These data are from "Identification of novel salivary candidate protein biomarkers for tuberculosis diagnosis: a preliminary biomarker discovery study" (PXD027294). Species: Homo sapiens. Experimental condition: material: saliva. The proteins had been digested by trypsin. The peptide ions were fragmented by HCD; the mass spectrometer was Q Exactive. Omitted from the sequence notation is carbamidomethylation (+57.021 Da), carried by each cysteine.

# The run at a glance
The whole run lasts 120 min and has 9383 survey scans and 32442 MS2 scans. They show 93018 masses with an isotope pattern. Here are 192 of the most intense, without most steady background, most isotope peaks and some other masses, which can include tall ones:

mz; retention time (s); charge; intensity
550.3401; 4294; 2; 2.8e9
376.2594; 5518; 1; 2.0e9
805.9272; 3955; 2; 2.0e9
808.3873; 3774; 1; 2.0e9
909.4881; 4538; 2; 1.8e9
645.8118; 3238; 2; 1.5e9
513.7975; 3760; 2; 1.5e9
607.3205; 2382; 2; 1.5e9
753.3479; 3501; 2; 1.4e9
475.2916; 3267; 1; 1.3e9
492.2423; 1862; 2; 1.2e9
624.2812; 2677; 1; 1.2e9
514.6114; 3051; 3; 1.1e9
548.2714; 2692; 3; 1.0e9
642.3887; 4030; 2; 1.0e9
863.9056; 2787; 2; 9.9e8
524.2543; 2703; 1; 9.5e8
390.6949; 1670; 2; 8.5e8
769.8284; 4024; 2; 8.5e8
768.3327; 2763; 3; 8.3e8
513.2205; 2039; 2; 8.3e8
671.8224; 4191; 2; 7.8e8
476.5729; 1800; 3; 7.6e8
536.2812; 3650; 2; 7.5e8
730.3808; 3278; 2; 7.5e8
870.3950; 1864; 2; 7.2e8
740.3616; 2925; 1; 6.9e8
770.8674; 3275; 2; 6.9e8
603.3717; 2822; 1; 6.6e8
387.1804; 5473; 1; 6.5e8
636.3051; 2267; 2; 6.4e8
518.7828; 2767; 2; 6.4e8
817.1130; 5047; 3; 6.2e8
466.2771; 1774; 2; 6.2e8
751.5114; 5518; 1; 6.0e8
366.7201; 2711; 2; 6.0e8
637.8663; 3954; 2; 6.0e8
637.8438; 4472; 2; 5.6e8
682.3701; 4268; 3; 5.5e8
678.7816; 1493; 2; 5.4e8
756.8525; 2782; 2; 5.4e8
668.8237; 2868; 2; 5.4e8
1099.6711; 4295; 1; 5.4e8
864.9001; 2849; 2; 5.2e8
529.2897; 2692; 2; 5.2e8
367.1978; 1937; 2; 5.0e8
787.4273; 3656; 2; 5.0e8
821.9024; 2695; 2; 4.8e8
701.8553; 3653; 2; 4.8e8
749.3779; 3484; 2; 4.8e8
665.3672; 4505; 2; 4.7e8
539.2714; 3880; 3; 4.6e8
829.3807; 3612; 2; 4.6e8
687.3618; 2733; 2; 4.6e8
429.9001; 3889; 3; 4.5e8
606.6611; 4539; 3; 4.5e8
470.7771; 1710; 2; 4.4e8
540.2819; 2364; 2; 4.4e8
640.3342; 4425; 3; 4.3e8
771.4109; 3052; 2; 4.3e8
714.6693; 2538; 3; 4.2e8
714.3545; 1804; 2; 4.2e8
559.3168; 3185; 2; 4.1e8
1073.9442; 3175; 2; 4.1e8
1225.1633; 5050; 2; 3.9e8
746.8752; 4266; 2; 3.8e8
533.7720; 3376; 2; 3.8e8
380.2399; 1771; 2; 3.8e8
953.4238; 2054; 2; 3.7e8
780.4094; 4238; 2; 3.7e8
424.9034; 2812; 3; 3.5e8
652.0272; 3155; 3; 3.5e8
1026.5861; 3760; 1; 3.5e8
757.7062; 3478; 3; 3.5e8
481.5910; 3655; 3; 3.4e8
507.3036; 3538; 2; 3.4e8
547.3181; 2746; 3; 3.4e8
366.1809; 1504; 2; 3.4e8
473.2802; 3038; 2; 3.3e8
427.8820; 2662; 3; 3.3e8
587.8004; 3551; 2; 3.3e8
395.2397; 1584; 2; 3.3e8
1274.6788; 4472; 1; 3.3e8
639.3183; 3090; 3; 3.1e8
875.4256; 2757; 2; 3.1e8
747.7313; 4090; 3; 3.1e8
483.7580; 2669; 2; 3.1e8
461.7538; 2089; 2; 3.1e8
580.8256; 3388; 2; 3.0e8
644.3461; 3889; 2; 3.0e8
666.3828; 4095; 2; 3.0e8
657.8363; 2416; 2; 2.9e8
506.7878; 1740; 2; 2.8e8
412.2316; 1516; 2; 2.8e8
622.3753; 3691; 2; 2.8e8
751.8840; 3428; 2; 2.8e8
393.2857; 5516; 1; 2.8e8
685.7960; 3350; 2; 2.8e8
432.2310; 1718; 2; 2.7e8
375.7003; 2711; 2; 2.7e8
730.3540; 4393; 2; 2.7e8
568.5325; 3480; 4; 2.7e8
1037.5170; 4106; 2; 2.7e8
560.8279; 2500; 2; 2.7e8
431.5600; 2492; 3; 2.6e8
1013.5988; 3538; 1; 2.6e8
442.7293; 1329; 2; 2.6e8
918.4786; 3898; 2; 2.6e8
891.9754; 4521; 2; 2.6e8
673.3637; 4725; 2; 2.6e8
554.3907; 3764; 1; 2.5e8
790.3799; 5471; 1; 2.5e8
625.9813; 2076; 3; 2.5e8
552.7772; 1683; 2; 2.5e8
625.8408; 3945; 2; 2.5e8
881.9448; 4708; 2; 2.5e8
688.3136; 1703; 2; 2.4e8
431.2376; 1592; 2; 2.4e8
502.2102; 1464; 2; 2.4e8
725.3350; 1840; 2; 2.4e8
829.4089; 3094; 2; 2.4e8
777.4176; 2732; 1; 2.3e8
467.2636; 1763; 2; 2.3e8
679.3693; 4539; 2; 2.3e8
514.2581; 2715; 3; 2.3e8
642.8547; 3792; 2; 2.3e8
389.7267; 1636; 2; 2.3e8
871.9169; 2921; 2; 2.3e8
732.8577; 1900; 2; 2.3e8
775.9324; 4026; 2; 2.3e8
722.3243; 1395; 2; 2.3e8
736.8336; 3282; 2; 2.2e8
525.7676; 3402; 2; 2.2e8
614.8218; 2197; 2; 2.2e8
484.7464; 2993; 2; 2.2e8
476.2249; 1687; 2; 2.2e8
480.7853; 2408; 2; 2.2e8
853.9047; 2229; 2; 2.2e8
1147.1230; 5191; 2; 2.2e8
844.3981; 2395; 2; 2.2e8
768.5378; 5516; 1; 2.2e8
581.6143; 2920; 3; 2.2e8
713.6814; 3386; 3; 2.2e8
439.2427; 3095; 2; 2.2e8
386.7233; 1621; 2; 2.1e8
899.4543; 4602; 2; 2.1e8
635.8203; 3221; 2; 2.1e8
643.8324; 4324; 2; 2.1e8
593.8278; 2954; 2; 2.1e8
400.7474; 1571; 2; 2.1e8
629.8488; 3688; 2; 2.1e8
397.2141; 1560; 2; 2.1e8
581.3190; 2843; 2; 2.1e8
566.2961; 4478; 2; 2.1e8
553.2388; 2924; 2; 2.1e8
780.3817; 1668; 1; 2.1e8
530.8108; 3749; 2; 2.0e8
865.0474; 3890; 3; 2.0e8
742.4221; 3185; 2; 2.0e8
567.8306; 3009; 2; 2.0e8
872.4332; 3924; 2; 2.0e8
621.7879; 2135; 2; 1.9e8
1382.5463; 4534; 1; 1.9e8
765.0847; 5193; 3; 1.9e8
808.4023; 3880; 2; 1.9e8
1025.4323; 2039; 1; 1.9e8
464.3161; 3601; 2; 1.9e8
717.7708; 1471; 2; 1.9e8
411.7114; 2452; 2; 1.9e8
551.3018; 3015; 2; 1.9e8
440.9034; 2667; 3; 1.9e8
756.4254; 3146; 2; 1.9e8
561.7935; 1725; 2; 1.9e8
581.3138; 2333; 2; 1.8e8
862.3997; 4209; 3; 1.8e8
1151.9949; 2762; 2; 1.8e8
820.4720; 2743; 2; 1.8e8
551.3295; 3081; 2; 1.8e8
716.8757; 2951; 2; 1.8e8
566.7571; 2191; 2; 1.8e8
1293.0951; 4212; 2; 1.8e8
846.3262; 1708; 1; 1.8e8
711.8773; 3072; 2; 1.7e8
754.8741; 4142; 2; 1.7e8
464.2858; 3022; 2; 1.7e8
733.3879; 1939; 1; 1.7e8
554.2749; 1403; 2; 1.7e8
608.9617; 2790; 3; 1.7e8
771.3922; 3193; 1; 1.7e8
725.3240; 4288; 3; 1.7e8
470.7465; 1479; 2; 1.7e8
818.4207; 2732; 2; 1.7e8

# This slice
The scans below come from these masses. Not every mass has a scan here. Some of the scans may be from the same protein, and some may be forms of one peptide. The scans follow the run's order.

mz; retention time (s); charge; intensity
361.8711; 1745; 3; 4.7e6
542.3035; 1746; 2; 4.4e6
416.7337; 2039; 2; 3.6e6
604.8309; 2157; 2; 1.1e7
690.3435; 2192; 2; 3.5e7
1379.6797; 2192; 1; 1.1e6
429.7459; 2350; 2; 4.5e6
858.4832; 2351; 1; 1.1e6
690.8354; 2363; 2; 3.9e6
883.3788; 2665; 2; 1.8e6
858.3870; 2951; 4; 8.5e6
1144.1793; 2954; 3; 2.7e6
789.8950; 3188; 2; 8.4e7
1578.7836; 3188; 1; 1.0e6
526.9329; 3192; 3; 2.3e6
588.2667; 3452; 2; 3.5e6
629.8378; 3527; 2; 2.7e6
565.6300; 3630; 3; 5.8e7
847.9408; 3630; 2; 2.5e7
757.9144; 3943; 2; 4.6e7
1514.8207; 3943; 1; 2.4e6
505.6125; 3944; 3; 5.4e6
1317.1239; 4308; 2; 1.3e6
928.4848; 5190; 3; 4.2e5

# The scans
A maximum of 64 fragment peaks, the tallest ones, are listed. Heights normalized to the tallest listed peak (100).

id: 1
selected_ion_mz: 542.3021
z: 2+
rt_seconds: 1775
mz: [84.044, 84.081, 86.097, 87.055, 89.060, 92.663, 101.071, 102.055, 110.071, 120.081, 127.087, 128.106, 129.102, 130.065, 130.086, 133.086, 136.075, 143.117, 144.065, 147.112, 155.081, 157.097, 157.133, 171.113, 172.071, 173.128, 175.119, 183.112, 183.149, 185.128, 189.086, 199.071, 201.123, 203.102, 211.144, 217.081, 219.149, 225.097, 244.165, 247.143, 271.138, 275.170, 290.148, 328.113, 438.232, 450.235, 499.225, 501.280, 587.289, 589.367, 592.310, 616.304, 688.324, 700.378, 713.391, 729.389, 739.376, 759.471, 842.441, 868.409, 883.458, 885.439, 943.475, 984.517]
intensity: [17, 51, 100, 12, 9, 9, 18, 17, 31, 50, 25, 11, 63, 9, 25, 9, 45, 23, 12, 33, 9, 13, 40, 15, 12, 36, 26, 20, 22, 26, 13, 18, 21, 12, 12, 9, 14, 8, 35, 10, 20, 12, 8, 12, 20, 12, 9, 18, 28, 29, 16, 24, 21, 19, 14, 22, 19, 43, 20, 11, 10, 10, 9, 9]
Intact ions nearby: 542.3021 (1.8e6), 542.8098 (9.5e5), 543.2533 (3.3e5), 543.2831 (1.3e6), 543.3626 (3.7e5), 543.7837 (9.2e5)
Candidates:
- VGNLLHTAMK (fairly high, 95%)
Peak assignments:
84.081,immonium K-17
86.097,immonium L/I
87.055,immonium N
110.071,immonium H
129.102,a2
130.086,y1-17
147.112,y1
157.097,b2
271.138,b3
450.235,y4
587.289,y5
700.378,y6
984.517,y9

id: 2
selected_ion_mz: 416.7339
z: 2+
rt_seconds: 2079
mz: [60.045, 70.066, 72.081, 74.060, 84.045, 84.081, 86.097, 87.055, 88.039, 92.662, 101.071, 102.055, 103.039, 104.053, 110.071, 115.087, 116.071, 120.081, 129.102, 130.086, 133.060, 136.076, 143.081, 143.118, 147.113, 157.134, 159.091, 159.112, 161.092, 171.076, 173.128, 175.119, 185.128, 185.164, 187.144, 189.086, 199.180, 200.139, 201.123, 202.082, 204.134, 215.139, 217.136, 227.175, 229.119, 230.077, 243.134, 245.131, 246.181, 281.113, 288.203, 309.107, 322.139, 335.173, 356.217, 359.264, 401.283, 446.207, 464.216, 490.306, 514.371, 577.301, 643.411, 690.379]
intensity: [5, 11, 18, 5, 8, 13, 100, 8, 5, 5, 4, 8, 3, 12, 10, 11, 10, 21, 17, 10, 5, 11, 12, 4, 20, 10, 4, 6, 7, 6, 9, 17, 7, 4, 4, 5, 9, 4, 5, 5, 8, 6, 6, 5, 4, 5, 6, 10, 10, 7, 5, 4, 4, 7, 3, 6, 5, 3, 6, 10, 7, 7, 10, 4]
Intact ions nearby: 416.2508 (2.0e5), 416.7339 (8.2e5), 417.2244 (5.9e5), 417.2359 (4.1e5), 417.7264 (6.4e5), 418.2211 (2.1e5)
Candidates:
- AALLEMGK (high, 99%)
Peak assignments:
84.045,immonium E-18
84.081,immonium K-17
86.097,immonium L/I
102.055,immonium E
104.053,immonium M
115.087,a2
129.102,y1-18
130.086,y1-17
143.081,b2
147.113,y1
204.134,y2
335.173,y3
356.217,internal LLE
446.207,y4-18
464.216,y4
577.301,y5
690.379,y6

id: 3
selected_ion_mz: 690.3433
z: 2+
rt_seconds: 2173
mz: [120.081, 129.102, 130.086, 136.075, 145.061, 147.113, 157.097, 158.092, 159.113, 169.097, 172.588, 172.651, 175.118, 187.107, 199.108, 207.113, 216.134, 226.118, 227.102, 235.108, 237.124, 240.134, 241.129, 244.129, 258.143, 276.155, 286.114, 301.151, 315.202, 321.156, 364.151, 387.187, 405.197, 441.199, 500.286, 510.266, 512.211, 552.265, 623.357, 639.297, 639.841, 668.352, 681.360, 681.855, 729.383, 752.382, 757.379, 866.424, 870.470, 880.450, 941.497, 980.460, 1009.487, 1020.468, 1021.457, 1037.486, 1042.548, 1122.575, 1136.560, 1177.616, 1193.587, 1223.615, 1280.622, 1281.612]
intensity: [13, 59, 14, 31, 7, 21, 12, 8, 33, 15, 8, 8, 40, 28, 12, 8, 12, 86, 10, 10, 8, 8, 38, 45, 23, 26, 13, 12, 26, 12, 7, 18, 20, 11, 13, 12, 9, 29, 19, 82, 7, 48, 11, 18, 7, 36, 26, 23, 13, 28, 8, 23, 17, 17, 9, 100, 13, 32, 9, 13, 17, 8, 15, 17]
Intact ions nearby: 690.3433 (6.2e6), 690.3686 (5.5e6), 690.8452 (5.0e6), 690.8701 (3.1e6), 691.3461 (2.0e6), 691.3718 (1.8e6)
Candidates:
- VSGVGNNISFEEK (high, 99%)
Peak assignments:
120.081,immonium F
129.102,y1-18
130.086,y1-17
145.061,internal SG
147.113,y1
157.097,internal GV
159.113,a2
169.097,b2-18
187.107,b2
207.113,internal SF-28
216.134,a3
226.118,b3-18
235.108,internal SF
244.129,b3
258.143,y2-18
276.155,y2
286.114,internal GNN
301.151,internal SGVG
364.151,internal SFE
387.187,y3-18
405.197,y3
552.265,y4
639.297,y5
752.382,y6
866.424,y7
980.460,y8
1020.468,y9-17
1037.486,y9
1136.560,y10
1193.587,y11
Likely also present: TRLEQEIATYR (2+, m/z 690.37): y1 175.118, y4 510.266, b6 757.379, b7 870.470, y7 880.450, b8 941.497, y8 1009.487, b9 1042.548, y9 1122.575

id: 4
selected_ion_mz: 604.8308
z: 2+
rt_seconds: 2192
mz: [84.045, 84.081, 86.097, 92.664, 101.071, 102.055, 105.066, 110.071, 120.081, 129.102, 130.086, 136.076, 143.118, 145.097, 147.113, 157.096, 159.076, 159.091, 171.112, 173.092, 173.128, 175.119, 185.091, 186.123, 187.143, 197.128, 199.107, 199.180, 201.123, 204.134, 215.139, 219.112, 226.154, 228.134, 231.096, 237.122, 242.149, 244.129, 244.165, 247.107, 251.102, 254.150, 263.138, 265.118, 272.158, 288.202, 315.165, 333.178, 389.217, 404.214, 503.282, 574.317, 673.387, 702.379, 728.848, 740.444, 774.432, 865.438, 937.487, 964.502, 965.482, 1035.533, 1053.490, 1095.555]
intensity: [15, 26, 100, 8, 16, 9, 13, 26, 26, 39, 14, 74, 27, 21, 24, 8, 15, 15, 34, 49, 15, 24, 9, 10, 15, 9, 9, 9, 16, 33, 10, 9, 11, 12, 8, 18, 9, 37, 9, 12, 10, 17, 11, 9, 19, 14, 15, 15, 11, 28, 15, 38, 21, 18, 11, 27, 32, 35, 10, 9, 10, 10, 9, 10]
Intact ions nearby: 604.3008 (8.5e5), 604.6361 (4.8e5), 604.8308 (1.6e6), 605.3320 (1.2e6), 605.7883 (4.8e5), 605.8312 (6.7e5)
Candidates:
- LGTYTVAVAEGK (high, 99%)
Peak assignments:
84.045,immonium E-18
84.081,immonium K-17
86.097,immonium L/I
102.055,immonium E
129.102,y1-18
130.086,y1-17
136.076,immonium Y
143.118,a2
147.113,y1
159.076,internal GT
171.112,b2
173.128,internal TV-28
186.123,y2-18
201.123,internal TV
204.134,y2
237.122,internal TY-28
242.149,internal AVA
244.165,a3
247.107,internal TY-18
254.150,b3-18
265.118,internal TY
272.158,b3
315.165,y3-18
333.178,y3
404.214,y4
503.282,y5
574.317,y6
673.387,y7
774.432,y8
937.487,y9
1095.555,y11

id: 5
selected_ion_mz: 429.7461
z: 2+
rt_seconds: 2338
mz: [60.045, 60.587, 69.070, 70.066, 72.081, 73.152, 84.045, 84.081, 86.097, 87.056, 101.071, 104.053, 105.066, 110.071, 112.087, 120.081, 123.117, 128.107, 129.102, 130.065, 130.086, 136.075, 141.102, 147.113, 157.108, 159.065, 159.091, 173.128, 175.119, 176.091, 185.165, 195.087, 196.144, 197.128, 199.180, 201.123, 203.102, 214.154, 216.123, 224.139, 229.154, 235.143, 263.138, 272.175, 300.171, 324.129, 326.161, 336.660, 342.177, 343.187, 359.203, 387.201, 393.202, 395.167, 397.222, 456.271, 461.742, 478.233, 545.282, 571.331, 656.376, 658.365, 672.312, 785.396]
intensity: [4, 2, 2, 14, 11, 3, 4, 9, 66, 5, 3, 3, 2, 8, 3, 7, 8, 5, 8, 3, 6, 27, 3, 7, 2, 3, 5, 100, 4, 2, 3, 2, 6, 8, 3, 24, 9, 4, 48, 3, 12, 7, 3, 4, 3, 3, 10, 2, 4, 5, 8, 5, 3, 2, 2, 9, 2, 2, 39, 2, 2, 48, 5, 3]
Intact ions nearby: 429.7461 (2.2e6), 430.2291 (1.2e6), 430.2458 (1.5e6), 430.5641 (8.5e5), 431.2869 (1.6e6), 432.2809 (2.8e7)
Candidates:
- SIIWRPS (fairly high, 90%)
Peak assignments:
60.045,a1
70.066,immonium P
86.097,immonium L/I
112.087,immonium R-17
159.091,immonium W
173.128,a2
201.123,b2
203.102,y2
272.175,internal IW-28
300.171,internal IW
342.177,y3-17
343.187,internal WR
359.203,y3
456.271,internal IWR
545.282,y4
658.365,y5

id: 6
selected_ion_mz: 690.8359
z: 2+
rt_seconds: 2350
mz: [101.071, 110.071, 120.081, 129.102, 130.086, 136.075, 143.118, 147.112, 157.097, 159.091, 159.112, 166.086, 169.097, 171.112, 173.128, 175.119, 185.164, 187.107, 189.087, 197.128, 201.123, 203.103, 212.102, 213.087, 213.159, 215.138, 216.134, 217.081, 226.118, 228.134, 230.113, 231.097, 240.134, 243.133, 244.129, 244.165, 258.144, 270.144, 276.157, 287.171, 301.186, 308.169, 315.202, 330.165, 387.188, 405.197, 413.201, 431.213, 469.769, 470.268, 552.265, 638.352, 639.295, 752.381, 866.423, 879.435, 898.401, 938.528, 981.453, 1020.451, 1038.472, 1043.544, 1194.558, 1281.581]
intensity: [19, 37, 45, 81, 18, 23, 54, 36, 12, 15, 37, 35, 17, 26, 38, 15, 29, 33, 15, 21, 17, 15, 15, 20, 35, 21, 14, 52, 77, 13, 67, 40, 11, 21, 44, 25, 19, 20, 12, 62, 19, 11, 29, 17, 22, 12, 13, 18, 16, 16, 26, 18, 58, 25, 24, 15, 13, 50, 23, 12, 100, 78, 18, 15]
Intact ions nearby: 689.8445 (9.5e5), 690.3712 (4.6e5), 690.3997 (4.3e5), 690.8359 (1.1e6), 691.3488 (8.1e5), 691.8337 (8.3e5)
Compared with scan 3, the neutral mass is about 0.99 Da heavier. The peaks in common include scan 3's b3, y1, y2, y3, y4, y5, y6 and y7. Shifted by that mass: scan 3's y8 to 981.453, y9 to 1038.472, y11 to 1194.558.
Candidates:
- VSGVGN(+0.98)NISFEEK (fairly high, 95%)
Peak assignments:
120.081,immonium F
129.102,y1-18
130.086,y1-17
147.112,y1
159.112,a2
169.097,b2-18
187.107,b2
216.134,a3
226.118,b3-18
244.129,b3
258.144,y2-18
276.157,y2
387.188,y3-18
405.197,y3
552.265,y4
639.295,y5
752.381,y6
866.423,y7
981.453,y8
1038.472,y9
1194.558,y11

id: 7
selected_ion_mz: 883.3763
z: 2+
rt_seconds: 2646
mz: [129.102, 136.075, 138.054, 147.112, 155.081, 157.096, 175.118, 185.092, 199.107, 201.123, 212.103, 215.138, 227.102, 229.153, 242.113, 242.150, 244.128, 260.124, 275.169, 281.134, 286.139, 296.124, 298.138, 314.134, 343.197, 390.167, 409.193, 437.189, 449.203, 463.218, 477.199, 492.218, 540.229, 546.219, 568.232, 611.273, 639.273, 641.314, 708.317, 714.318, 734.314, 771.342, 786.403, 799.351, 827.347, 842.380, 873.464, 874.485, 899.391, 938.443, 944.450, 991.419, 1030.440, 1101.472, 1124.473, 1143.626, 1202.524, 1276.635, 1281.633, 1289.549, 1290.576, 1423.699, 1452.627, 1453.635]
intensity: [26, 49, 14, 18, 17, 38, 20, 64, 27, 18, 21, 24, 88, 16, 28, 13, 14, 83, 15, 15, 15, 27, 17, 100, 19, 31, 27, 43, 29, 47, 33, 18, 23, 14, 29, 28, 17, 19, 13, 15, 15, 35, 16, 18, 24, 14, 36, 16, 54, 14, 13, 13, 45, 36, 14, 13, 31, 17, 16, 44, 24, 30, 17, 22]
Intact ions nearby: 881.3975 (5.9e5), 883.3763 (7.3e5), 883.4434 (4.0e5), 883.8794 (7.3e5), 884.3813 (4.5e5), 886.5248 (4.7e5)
Candidates:
- SPEYSTAMGAGGGHPEAF (high, 99%)
Peak assignments:
136.075,immonium Y
157.096,a2
185.092,b2
242.113,internal STA-18
260.124,internal STA
286.139,a3
296.124,b3-18
298.138,internal PEA
314.134,b3
390.167,internal PEY
449.203,a4
463.218,y4
477.199,b4
546.219,b5-18
714.318,y7
771.342,y8
842.380,y9
899.391,y10
1030.440,y11
1101.472,y12
1202.524,y13
1289.549,y14
1452.627,y15
1453.635,y15 13C

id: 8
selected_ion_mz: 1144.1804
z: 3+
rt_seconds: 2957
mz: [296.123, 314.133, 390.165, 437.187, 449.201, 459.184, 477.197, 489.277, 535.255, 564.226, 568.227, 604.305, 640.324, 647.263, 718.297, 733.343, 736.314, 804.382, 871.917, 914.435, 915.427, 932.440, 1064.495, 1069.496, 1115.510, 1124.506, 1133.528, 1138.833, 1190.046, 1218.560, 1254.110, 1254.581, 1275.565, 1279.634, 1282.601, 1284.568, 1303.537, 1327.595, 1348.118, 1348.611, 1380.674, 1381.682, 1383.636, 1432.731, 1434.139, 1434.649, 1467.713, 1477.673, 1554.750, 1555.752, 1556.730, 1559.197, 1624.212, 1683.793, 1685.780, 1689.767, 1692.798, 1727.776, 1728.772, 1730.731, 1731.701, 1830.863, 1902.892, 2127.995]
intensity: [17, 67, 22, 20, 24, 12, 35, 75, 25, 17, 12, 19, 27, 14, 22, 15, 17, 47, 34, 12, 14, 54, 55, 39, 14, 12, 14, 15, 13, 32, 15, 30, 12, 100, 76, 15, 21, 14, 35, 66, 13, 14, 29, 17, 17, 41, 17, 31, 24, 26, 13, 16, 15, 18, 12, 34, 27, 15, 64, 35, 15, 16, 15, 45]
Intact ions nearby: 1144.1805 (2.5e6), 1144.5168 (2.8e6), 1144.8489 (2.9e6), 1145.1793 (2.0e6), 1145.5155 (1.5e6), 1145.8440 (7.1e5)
Compared with scan 7, this peptide measures about 1664.78 Da heavier. Shared peaks include scan 7's b3 and b4. Moved by the same mass: scan 7's y4 to 2127.995 (y19 here).
Candidates:
- SPEYSTAMGAGGGHPEAFESSTPLHQAEDSQVR (high, 99%)
Peak assignments:
296.123,b3-18
314.133,b3
390.165,internal PEY
449.201,a4
459.184,b4-18
477.197,b4
489.277,y4
535.255,y9^2
564.226,b5
604.305,y5
640.324,y11^2
647.263,b6-18
718.297,b7-18
733.343,y6
736.314,b7
804.382,y7
914.435,y8-18
915.427,y8-17
932.440,y8
1064.495,y19^2
1069.496,y9
1124.506,y20-17^2
1190.046,y22^2
1218.560,y23^2
1279.634,y11
1282.601,y25^2
1303.537,b14
1348.118,y26^2
1348.611,y26^2 13C
1380.674,y12
1381.682,y12 13C
1383.636,y27^2
1434.139,y28^2
1434.649,y28^2 13C
1467.713,y13
1477.673,y29^2
1554.750,y14
1555.752,y14 13C
1559.197,y30^2
1683.793,y15
1830.863,y16
2127.995,y19

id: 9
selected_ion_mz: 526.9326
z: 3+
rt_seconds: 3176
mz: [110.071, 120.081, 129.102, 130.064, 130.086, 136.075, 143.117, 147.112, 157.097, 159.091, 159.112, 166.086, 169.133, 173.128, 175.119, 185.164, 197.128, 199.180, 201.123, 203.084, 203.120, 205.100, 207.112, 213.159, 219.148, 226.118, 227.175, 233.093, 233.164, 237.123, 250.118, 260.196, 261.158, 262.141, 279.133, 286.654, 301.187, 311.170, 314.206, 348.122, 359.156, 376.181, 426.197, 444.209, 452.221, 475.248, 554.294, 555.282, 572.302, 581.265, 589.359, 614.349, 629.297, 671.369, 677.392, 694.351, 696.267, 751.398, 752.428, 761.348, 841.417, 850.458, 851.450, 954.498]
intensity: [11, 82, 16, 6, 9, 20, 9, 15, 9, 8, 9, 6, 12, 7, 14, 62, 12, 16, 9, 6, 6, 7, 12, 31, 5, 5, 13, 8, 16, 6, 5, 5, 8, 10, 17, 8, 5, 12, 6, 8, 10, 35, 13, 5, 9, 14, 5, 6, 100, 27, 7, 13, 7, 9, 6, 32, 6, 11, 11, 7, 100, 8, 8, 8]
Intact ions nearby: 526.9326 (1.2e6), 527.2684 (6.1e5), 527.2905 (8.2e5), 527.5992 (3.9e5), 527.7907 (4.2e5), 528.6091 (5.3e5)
Candidates:
- IVTMDSNFVPVNDK (high, 99%)
Peak assignments:
120.081,immonium F
129.102,y1-18
130.086,y1-17
147.112,y1
169.133,internal VP-28
173.128,internal VT-28
185.164,a2
197.128,internal VP
201.123,internal VT
205.100,internal TM-28
213.159,b2
233.093,internal TM
262.141,y2
286.654,y5^2
311.170,internal PVN
314.206,b3
348.122,internal TMD
359.156,y3-17
376.181,y3
426.197,internal PVND
475.248,y4
554.294,y5-18
572.302,y5
629.297,b6-18
671.369,y6
761.348,b7
Likely also present: VIFLENYR (2+, m/z 527.29): y1 175.119, y3 452.221, y4 581.265, y5 694.351, y6 841.417, y7 954.498

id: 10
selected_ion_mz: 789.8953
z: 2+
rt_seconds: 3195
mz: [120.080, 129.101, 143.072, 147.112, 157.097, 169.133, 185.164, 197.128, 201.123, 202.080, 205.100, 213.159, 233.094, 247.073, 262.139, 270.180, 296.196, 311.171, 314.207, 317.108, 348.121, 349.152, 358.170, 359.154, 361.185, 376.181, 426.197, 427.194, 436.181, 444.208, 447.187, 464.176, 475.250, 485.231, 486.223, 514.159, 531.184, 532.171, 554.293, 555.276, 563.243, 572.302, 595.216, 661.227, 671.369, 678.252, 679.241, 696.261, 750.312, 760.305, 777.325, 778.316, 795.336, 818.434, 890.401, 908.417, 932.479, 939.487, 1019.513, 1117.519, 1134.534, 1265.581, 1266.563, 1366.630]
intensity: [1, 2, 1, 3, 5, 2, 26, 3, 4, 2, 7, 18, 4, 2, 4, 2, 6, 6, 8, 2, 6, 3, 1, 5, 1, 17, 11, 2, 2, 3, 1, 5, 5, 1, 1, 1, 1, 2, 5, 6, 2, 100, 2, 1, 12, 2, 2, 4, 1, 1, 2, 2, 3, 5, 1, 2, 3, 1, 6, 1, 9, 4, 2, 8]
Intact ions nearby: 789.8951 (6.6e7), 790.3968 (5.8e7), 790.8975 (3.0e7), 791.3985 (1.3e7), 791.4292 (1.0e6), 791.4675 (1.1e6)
Same neutral mass as scan 9, at another charge and at about the same time. Shared peaks include scan 9's b2, b3, y1, y2, y3, y4, y5 and y6.
Candidates:
- IVTMDSNFVPVNDK (high, 99%)
Peak assignments:
120.080,immonium F
129.101,y1-18
147.112,y1
169.133,internal VP-28
185.164,a2
197.128,internal VP
201.123,internal VT
202.080,internal SN
205.100,internal TM-28
213.159,b2
233.094,internal TM
247.073,internal MD
262.139,y2
296.196,b3-18
311.171,internal PVN
314.207,b3
317.108,internal DSN
348.121,internal TMD
349.152,internal SNF
358.170,y3-18
359.154,y3-17
361.185,internal NFV
376.181,y3
426.197,internal PVND
447.187,internal VTMD
464.176,internal DSNF
475.250,y4
554.293,y5-18
555.276,y5-17
572.302,y5
671.369,y6
818.434,y7
890.401,b8-18
908.417,b8
932.479,y8
1019.513,y9
1117.519,y10-17
1134.534,y10
1265.581,y11
1366.630,y12

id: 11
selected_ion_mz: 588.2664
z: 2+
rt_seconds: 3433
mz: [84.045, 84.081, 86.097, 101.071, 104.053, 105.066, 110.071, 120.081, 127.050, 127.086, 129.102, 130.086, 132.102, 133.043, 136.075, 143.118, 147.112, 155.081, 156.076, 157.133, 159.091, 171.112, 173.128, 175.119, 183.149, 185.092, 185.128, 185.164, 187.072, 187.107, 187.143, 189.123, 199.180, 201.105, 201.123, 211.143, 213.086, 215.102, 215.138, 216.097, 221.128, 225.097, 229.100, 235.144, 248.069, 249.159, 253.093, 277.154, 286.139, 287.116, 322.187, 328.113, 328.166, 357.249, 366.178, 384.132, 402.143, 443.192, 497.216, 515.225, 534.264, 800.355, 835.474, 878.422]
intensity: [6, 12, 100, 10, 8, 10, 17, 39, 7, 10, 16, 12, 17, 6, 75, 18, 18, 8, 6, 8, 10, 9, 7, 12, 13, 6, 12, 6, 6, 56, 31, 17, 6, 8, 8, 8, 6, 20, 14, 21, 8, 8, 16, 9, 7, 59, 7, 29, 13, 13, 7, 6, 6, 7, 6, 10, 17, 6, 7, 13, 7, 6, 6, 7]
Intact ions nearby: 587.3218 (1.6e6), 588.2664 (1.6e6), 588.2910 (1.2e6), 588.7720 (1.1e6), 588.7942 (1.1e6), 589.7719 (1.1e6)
Candidates:
- DVDDPMVSQGL (very low, 30%)
- something unlisted (medium, 70%)
Peak assignments:
84.045,immonium Q-17
86.097,immonium L/I
101.071,immonium Q
104.053,immonium M
132.102,y1
171.112,y2-18
187.107,a2
189.123,y2
215.102,b2
328.113,internal DDP
328.166,internal PMV
443.192,internal DPMV

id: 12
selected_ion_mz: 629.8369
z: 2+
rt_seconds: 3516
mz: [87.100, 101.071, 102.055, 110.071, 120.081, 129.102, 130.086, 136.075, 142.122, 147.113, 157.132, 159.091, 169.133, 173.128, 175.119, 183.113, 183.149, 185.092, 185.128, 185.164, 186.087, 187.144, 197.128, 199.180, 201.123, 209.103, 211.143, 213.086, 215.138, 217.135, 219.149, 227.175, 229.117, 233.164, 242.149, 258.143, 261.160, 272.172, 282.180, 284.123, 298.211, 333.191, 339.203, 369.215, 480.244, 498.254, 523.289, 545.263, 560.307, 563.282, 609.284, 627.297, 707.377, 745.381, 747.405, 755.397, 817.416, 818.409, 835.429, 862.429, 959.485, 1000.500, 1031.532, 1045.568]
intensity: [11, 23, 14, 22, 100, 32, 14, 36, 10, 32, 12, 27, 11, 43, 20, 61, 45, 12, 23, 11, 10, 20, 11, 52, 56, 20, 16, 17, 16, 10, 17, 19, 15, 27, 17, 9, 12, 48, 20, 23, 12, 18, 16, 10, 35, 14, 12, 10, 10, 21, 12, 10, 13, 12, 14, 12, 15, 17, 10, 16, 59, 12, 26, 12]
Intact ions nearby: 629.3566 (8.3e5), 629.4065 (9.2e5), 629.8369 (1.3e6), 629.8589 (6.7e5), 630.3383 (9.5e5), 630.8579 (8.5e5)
Candidates:
- VTVPDAITEWK (high, 99%)
Peak assignments:
102.055,immonium E
129.102,y1-18
130.086,y1-17
147.113,y1
159.091,immonium W
173.128,a2
183.113,b2-18
201.123,b2
282.180,b3-18
284.123,internal PDA
333.191,y2
480.244,y8^2
498.254,internal PDAIT
563.282,y4
627.297,internal PDAITE
747.405,y6
862.429,y7
959.485,y8

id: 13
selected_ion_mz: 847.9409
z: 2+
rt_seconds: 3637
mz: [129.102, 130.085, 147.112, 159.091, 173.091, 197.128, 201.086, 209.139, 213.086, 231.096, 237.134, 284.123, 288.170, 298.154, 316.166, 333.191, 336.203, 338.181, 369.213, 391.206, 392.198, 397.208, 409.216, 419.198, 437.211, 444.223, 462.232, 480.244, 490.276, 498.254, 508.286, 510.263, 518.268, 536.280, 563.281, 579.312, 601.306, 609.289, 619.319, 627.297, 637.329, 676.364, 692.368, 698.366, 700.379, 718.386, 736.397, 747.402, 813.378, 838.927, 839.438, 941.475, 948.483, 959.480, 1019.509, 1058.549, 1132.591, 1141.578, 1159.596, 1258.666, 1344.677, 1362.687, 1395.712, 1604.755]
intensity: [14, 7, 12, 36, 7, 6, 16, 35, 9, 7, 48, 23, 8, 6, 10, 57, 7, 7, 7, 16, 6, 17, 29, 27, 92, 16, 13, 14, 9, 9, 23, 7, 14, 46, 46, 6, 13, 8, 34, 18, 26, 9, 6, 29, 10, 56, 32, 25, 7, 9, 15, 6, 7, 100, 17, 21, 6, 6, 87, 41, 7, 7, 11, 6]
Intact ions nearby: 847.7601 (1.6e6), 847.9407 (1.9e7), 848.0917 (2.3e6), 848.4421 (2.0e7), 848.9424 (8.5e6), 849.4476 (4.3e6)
Relative to scan 12, the neutral mass is about 436.21 Da heavier. Shared peaks include that scan's y1, y2, y4, y6, y8 and y8^2. Shifted by that mass: scan 12's b2 to 637.329 (b6 here).
Candidates:
- EAVHVTVPDAITEWK (high, 99%)
Peak assignments:
129.102,y1-18
130.085,y1-17
147.112,y1
159.091,immonium W
173.091,a2
197.128,internal VP
201.086,b2
209.139,internal VH-28
213.086,internal PD
231.096,internal TE
237.134,internal VH
284.123,internal PDA
316.166,y2-17
333.191,y2
336.203,internal VHV
338.181,internal HVT
397.208,internal PDAI
409.216,a4
419.198,b4-18
437.211,b4
444.223,y3-18
462.232,y3
480.244,y8^2
498.254,internal PDAIT
508.286,a5
510.263,b10^2
518.268,b5-18
536.280,b5
563.281,y4
619.319,b6-18
627.297,internal PDAITE
637.329,b6
676.364,y5
698.366,y12^2
718.386,b7-18
736.397,b7
747.402,y6
838.927,parent-18^2
941.475,y8-18
948.483,b9
959.480,y8
1019.509,b10
1058.549,y9
1132.591,b11
1141.578,y10-18
1159.596,y10
1258.666,y11
1344.677,b13-18
1362.687,b13
1395.712,y12

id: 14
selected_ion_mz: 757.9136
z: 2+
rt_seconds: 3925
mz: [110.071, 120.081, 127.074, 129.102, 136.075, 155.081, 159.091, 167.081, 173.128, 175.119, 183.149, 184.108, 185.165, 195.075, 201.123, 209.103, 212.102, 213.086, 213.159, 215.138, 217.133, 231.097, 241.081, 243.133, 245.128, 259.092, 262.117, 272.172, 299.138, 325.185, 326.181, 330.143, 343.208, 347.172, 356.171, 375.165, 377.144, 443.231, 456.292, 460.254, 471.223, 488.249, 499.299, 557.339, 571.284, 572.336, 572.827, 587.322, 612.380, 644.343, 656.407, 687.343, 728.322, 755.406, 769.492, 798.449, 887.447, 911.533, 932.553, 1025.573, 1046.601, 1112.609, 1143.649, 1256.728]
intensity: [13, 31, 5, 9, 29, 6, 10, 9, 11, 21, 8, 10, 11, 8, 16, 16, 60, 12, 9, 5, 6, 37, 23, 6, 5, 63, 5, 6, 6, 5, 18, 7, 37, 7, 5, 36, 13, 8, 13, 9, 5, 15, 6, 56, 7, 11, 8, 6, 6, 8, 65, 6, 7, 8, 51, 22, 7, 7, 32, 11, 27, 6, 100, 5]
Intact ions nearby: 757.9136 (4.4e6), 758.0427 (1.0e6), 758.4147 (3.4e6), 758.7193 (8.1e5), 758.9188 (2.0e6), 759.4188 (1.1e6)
Candidates:
- EELPNYLVTLPAR (high, 99%)
Peak assignments:
136.075,immonium Y
173.128,internal VT-28
175.119,y1
184.108,internal PN-28
185.165,internal LV-28
201.123,internal VT
212.102,internal PN
213.159,internal LV
215.138,internal TL
231.097,a2
241.081,b2-18
243.133,internal EL
259.092,b2
325.185,internal LPN
326.181,y3-17
343.208,y3
375.165,internal PNY
456.292,y4
488.249,internal LPNY
557.339,y5
656.407,y6
728.322,b6-18
769.492,y7
932.553,y8
1046.601,y9
1143.649,y10
1256.728,y11

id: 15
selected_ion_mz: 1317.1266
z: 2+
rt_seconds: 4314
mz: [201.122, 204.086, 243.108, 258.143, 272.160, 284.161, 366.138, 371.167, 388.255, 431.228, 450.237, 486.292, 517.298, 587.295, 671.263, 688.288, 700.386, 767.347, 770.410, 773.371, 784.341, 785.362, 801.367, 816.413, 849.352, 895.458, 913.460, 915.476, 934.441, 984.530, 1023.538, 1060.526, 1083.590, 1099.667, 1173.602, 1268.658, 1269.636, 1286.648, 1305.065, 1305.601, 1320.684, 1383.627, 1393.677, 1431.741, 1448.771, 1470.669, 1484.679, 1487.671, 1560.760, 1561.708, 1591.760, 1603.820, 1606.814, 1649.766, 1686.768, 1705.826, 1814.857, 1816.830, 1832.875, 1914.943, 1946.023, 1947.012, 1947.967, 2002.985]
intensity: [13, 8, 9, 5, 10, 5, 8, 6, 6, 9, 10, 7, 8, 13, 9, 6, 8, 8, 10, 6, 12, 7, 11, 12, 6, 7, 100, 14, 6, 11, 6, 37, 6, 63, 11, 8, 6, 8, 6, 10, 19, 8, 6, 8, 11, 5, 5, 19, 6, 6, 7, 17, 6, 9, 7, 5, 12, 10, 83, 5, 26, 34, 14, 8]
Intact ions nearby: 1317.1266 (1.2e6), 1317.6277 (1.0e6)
Relative to scan 1, this peptide measures about 1549.65 Da heavier. The peaks in common include scan 1's y4, y5, y6 and y9.
Candidates:
- WMAGNQLPSGCYANVGNLLHTAMK (fairly high, 90%)
Peak assignments:
243.108,internal AGN
371.167,internal AGNQ
450.237,y4
587.295,y5
671.263,b6-17
688.288,b6
700.386,y6
773.371,a7
784.341,b7-17
801.367,b7
984.530,y9
1083.590,y10
1268.658,y12
1431.741,y13
1591.760,y14
1814.857,y17-18
1832.875,y17

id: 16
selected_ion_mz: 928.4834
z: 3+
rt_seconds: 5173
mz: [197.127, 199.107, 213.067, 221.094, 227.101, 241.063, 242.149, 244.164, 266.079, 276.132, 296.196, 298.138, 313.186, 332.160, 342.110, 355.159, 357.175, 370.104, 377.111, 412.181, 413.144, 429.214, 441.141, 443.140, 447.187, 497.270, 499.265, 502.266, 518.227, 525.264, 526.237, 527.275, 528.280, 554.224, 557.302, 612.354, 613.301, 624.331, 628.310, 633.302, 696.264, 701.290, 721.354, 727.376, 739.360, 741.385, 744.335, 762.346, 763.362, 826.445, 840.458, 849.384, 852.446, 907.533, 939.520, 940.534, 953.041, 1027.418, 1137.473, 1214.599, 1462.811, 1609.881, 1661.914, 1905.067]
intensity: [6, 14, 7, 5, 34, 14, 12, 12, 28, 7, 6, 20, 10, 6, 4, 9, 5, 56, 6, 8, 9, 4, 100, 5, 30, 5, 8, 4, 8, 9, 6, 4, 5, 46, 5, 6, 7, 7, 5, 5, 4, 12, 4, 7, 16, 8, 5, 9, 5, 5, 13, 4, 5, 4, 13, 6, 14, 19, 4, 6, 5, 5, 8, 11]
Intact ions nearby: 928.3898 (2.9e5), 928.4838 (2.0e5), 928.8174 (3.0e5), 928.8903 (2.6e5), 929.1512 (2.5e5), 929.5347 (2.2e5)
Candidates:
- IAQWLEVVPEQGIVDLSFQLAPEAM (fairly high, 90%)
Peak assignments:
221.094,y2
313.186,b3
447.187,y4
499.265,b4
518.227,y5
612.354,b5
613.301,y6-18
741.385,b6
840.458,b7
939.520,b8

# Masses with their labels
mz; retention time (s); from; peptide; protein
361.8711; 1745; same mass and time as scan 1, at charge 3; VGNLLHTAMK; A2ML1
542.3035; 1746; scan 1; VGNLLHTAMK; A2ML1
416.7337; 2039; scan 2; AALLEMGK; A2ML1
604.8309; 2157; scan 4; LGTYTVAVAEGK; A2ML1
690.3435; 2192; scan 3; VSGVGNNISFEEK; A2ML1
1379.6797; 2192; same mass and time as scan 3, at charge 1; VSGVGNNISFEEK; A2ML1
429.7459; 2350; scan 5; SIIWRPS; A2ML1
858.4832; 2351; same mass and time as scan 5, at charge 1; SIIWRPS; A2ML1
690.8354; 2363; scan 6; VSGVGN(+0.98)NISFEEK; A2ML1
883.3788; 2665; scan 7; SPEYSTAMGAGGGHPEAF; A2ML1
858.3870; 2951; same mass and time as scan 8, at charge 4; SPEYSTAMGAGGGHPEAFESSTPLHQAEDSQVR; A2ML1
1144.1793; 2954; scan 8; SPEYSTAMGAGGGHPEAFESSTPLHQAEDSQVR; A2ML1
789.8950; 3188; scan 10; IVTMDSNFVPVNDK; A2ML1
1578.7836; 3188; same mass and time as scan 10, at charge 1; IVTMDSNFVPVNDK; A2ML1
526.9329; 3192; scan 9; IVTMDSNFVPVNDK; A2ML1
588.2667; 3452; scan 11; DVDDPMVSQGL (only a guess); A2ML1, if the peptide is right
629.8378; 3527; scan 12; VTVPDAITEWK; A2ML1
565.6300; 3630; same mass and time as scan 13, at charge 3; EAVHVTVPDAITEWK; A2ML1
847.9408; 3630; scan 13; EAVHVTVPDAITEWK; A2ML1
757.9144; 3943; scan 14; EELPNYLVTLPAR; A2ML1
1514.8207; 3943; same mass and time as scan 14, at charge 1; EELPNYLVTLPAR; A2ML1
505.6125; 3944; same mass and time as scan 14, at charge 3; EELPNYLVTLPAR; A2ML1
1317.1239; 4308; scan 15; WMAGNQLPSGCYANVGNLLHTAMK; A2ML1
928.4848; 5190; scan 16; IAQWLEVVPEQGIVDLSFQLAPEAM; A2ML1

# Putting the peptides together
- Scans 1, 2, 3, 4, 5, 6, 7, 8, 9, 10, 12, 13, 14, 15 and 16: 13 peptides of Alpha-2-macroglobulin-like protein 1 (A2ML1, A8K2U0). These scans cover residues 18-30, 98-110, 141-154, 168-204, 658-664, 698-730, 750-764, 1065-1088 and 1103-1110 of its 1454 residues. Scan 11 may belong here too.